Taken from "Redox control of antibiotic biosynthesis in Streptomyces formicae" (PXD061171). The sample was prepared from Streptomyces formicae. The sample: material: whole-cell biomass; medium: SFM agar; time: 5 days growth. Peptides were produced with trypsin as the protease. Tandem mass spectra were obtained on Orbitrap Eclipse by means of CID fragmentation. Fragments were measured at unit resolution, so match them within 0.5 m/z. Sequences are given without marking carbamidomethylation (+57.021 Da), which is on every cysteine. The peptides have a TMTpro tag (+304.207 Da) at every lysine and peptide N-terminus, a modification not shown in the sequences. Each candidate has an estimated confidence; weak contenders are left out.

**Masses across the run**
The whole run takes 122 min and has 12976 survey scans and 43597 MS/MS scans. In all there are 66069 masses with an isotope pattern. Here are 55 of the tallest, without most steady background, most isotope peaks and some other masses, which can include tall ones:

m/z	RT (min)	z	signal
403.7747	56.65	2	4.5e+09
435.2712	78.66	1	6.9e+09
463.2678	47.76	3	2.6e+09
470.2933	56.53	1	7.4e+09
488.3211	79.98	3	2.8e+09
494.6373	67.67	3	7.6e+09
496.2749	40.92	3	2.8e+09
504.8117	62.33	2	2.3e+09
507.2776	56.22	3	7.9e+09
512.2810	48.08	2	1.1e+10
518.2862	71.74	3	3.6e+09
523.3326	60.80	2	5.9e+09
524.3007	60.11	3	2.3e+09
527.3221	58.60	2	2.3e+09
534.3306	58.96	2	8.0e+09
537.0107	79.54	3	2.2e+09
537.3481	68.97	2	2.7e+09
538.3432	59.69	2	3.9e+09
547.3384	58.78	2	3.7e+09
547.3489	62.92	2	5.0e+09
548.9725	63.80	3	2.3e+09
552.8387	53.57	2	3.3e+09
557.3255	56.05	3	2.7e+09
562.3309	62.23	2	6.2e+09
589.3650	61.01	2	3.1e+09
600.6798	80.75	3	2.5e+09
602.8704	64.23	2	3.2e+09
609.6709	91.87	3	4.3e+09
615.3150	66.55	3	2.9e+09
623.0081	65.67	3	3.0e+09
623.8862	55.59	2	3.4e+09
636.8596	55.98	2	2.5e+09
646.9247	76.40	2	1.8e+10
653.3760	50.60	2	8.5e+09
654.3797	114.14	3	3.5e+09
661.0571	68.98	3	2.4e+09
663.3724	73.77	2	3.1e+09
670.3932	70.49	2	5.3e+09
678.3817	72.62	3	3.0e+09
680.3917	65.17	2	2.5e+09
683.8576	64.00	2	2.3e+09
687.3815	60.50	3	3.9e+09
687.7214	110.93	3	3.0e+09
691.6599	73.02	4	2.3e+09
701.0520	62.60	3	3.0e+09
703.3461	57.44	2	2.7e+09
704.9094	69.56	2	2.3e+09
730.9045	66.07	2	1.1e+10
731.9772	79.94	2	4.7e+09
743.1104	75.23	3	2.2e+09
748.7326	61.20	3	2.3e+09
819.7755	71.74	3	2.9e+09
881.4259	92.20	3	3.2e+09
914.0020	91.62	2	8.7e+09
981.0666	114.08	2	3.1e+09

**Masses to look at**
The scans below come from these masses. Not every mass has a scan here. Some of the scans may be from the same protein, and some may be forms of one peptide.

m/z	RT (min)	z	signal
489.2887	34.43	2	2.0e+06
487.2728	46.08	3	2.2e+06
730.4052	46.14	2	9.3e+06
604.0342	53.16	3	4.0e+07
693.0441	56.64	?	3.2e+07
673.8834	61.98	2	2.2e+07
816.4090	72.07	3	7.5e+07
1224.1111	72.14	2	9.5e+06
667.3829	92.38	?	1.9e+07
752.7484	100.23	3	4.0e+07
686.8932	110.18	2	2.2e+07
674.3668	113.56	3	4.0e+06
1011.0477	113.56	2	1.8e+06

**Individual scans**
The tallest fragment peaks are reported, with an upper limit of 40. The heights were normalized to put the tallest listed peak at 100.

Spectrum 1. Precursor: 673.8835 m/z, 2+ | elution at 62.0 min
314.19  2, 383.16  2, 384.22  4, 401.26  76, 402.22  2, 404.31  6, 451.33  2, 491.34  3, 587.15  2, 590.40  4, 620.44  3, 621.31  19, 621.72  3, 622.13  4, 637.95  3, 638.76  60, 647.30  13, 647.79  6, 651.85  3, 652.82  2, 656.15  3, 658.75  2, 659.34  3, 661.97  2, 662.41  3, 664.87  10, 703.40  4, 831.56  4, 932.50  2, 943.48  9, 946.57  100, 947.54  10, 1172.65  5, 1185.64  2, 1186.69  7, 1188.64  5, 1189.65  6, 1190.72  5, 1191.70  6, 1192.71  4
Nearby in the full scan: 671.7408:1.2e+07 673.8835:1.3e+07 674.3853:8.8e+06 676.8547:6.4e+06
Peptide: VSVLGADPER
How sure: high, 99%
Ion assignments:
383.16: y3-18
384.22: y3-17
401.26: y3
402.22: y3 isotope
404.31: b1
491.34: b2
590.40: b3
664.87: p-18^2
703.40: b4
831.56: b6
943.48: y9
946.57: b7
947.54: b7 isotope
1172.65: b9

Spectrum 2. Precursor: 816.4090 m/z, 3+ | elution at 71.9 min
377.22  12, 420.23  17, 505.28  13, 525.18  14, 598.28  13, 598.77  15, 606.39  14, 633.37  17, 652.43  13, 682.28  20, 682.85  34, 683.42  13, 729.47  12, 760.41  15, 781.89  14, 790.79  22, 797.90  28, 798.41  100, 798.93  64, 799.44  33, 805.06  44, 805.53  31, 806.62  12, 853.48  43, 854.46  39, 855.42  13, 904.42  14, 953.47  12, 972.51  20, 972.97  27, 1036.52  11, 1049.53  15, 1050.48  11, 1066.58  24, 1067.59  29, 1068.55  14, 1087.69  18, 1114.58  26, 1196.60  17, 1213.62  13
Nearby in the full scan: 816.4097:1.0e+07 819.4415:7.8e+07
Peptide: SGVEQADGFSVNVSNFQTTR
How sure: fairly high, 90%
Ion assignments:
377.22: y3
505.28: y4
652.43: y5
797.90: b13^2
805.53: b5
806.62: b5 isotope
853.48: y7
1049.53: y9-17
1050.48: y9-17 isotope
1066.58: y9

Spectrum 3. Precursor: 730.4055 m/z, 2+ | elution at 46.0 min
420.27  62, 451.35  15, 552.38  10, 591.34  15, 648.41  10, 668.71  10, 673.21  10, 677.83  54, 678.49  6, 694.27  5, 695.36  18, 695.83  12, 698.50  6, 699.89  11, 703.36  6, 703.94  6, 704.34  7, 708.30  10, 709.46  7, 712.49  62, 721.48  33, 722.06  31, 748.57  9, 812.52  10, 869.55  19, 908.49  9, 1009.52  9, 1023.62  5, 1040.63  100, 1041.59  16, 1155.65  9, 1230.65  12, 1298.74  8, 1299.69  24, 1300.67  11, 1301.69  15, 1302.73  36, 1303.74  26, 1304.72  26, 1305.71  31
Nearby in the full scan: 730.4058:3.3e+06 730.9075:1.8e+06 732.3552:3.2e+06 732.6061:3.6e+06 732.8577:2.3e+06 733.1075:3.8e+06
Peptide: N[Deamidated]GNGPYTK
How sure: fairly high, 90%
Other contenders: NGN[Deamidated]GPYTK [very low, 10%]
The peaks do not settle the modification site.
Ion assignments for the first candidate:
420.27: b1
451.35: y1
552.38: y2
591.34: b3
648.41: b4
698.50: y3-17
721.48: p-18^2
812.52: y4
869.55: y5
908.49: b6
1009.52: b7
1023.62: y7-17
1040.63: y7
1041.59: y7 isotope

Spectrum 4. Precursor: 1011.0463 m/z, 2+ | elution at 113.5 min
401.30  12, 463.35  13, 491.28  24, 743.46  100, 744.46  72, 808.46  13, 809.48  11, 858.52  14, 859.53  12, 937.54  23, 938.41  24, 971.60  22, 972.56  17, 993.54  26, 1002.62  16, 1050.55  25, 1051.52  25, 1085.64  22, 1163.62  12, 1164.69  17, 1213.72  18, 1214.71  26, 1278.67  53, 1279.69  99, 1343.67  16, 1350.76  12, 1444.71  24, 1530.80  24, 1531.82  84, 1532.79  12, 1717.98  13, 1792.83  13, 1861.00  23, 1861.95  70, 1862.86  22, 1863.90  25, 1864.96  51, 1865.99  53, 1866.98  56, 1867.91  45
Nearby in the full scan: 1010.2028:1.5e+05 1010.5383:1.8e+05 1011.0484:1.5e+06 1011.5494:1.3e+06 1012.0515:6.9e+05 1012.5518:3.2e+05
Peptide: WSTEEILDAAAELLR
How sure: high, 99%
Ion assignments:
401.30: y3
463.35: a1
491.28: b1
743.46: y7
808.46: b4
858.52: y8
937.54: b5
971.60: y9
972.56: y9 isotope
1050.55: b6
1163.62: b7
1213.72: y11
1278.67: b8
1530.80: y14

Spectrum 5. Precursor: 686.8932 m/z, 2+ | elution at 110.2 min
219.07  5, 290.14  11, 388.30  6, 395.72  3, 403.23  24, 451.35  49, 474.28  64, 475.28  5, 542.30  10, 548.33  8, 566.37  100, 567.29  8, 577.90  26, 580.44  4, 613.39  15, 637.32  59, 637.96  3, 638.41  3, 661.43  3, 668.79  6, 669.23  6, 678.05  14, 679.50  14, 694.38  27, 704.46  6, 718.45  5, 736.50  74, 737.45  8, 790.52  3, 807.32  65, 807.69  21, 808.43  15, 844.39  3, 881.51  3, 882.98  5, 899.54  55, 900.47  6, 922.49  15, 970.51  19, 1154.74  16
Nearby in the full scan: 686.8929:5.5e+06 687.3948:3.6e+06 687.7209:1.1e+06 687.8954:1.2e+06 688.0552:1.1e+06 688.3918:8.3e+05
Peptide: not identified

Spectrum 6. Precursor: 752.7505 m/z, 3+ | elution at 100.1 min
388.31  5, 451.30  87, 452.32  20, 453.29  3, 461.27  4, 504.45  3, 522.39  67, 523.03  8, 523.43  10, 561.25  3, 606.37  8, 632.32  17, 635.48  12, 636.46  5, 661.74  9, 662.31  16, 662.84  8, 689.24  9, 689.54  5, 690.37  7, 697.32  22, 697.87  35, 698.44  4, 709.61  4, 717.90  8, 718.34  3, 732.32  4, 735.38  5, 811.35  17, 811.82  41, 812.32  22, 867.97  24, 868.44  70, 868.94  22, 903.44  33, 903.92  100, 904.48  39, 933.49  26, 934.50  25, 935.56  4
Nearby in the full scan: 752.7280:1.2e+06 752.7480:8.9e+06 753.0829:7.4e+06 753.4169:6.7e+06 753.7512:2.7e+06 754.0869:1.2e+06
Peptide: AGQWWPEYALDLAK
How sure: fairly high, 90%
Ion assignments:
451.30: y1
452.32: y1 isotope
522.39: y2
561.25: b3
635.48: y3
636.46: y3 isotope
661.74: b8^2
697.32: b9^2
811.82: b11^2
868.44: b12^2
903.92: b13^2
933.49: b5

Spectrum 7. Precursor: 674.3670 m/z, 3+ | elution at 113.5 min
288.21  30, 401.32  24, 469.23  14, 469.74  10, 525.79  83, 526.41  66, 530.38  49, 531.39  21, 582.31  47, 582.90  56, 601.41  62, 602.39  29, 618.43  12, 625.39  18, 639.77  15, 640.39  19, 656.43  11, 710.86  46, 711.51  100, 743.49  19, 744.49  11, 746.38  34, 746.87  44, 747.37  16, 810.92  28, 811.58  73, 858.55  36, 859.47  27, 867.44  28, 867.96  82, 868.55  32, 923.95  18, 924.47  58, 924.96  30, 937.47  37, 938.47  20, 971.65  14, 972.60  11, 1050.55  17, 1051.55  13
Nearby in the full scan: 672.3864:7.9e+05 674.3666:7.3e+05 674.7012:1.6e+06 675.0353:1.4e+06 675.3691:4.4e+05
Same neutral mass as scan 4, in a different charge state and at about the same time. The peaks in common include that scan's b5, b6, y3, y7, y8 and y9.
Peptide: WSTEEILDAAAELLR
How sure: high, 99%
Ion assignments:
288.21: y2
401.32: y3
469.23: b5^2
530.38: y4
531.39: y4 isotope
582.31: b7^2
601.41: y5
602.39: y5 isotope
639.77: b8^2
710.86: b10^2
743.49: y7
744.49: y7 isotope
746.87: b11^2
810.92: b12^2
858.55: y8
867.44: b13^2
924.47: b14^2
937.47: b5
938.47: b5 isotope
971.65: y9
1050.55: b6
1051.55: b6 isotope

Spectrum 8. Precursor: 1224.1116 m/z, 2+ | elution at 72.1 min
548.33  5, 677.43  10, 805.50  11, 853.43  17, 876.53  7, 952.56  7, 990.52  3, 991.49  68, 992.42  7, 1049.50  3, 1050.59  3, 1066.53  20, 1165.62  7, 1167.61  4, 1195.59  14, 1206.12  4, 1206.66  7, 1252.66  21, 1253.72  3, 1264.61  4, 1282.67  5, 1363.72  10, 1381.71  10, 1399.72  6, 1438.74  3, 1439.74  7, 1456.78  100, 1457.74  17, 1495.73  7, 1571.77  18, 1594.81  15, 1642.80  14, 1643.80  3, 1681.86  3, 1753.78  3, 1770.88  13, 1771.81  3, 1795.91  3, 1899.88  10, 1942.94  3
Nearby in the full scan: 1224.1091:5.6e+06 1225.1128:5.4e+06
Same neutral mass as scan 2, at another charge and at about the same time. Recurring here: scan 2's b5, y7 and y9.
Peptide: SGVEQADGFSVNVSNFQTTR
How sure: high, 99%
Ion assignments:
548.33: b3
677.43: b4
805.50: b5
853.43: y7
876.53: b6
952.56: y8
991.49: b7
992.42: b7 isotope
1049.50: y9-17
1066.53: y9
1165.62: y10
1167.61: a9
1195.59: b9
1252.66: y11
1253.72: y11 isotope
1264.61: b10-18
1282.67: b10
1363.72: b11-18
1381.71: b11
1399.72: y12
1438.74: y13-18
1439.74: y13-17
1456.78: y13
1457.74: y13 isotope
1495.73: b12
1571.77: y14
1594.81: b13
1642.80: y15
1643.80: y15 isotope
1681.86: b14
1753.78: y16-17
1770.88: y16
1771.81: y16 isotope
1795.91: b15
1899.88: y17
1942.94: b16

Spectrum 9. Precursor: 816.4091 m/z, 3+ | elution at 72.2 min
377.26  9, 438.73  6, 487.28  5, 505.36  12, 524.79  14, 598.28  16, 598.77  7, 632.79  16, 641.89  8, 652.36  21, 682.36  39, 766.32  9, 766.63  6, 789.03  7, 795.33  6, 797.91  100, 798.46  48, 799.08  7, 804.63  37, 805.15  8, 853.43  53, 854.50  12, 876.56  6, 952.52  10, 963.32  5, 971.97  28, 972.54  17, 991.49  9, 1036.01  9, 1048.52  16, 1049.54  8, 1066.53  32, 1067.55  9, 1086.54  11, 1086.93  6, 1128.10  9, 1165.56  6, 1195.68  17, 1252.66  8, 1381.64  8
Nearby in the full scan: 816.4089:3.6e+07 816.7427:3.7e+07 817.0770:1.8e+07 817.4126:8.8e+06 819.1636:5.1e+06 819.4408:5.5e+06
Same precursor as scan 2 and at about the same time. Recurring here: scan 2's b13^2, y3, y4, y5, y7 and y9.
Peptide: SGVEQADGFSVNVSNFQTTR
How sure: high, 99%
Ion assignments:
377.26: y3
438.73: b6^2
487.28: y4-18
505.36: y4
524.79: b8^2 or y9-18^2
598.28: b9^2
632.79: b10-18^2
641.89: b10^2
652.36: y5
682.36: b11-18^2
766.32: y6
789.03: b13-18^2
797.91: b13^2
853.43: y7
854.50: y7 isotope
876.56: b6
952.52: y8
971.97: b16^2
991.49: b7
1036.01: b17^2
1048.52: b8
1066.53: y9
1067.55: y9 isotope
1086.54: b18^2
1128.10: b19-18^2
1165.56: y10
1195.68: b9
1252.66: y11
1381.64: b11

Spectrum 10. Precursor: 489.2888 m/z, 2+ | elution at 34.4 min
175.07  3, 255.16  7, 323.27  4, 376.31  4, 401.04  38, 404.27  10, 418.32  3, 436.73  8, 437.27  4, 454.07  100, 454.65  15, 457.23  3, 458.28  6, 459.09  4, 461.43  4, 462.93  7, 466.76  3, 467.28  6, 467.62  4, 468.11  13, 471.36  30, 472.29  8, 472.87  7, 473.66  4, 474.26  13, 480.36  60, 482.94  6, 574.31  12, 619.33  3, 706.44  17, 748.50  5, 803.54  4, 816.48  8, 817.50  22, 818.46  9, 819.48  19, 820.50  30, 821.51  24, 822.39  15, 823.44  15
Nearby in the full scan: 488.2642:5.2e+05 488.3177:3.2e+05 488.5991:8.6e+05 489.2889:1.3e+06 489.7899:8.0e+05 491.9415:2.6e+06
Peptide: VGTGSPR
How sure: fairly high, 95%
Ion assignments:
175.07: y1
255.16: y2-17
376.31: a1
404.27: b1
461.43: b2
480.36: p-18^2
574.31: y6
619.33: b4
706.44: b5
803.54: b6

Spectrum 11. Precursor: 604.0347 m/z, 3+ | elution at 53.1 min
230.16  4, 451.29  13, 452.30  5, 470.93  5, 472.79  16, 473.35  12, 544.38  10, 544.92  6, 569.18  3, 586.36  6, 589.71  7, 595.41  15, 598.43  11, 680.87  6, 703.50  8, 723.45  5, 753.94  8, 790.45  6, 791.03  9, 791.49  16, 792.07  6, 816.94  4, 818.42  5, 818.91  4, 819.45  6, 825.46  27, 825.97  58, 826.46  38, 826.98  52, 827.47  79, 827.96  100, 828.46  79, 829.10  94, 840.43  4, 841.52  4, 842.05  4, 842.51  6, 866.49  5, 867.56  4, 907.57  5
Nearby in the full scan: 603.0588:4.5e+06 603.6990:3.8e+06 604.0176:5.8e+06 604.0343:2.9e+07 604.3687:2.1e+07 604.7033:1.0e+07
Peptide: TSTEFGKK
How sure: fairly high, 90%
Ion assignments:
451.29: y1
452.30: y1 isotope
470.93: y3^2
544.38: y4^2
598.43: p-18^3
723.45: b4

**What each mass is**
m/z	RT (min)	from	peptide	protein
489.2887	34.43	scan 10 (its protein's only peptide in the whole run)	VGTGSPR	hemC (rests on one peptide)
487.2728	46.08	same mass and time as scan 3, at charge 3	N[Deamidated]GNGPYTK (site uncertain)	Glucanase (A0A291Q8X3)
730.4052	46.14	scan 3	N[Deamidated]GNGPYTK (site uncertain)	Glucanase (A0A291Q8X3)
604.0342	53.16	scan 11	TSTEFGKK	Glucanase (A0A291Q8X3)
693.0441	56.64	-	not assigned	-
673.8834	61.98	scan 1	VSVLGADPER	Transcriptional regulator (A0A291Q3I2)
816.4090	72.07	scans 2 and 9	SGVEQADGFSVNVSNFQTTR	Glucanase (A0A291Q8X3)
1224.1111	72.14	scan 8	SGVEQADGFSVNVSNFQTTR	Glucanase (A0A291Q8X3)
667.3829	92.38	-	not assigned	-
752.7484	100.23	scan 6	AGQWWPEYALDLAK	Glucanase (A0A291Q8X3)
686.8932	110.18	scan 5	not assigned	-
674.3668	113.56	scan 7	WSTEEILDAAAELLR	Transcriptional regulator (A0A291Q3I2)
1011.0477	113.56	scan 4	WSTEEILDAAAELLR	Transcriptional regulator (A0A291Q3I2)

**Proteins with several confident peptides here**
- Scans 1, 4 and 7: 2 peptides of Transcriptional regulator (KY5_1027c, A0A291Q3I2). These scans cover residues 7-21 and 170-179 of its 227 residues.
- Scans 2, 3, 6, 8, 9 and 11: 4 peptides of Glucanase (KY5_2990c, A0A291Q8X3). These scans cover residues 228-255, 272-279 and 327-340 of its 343 residues.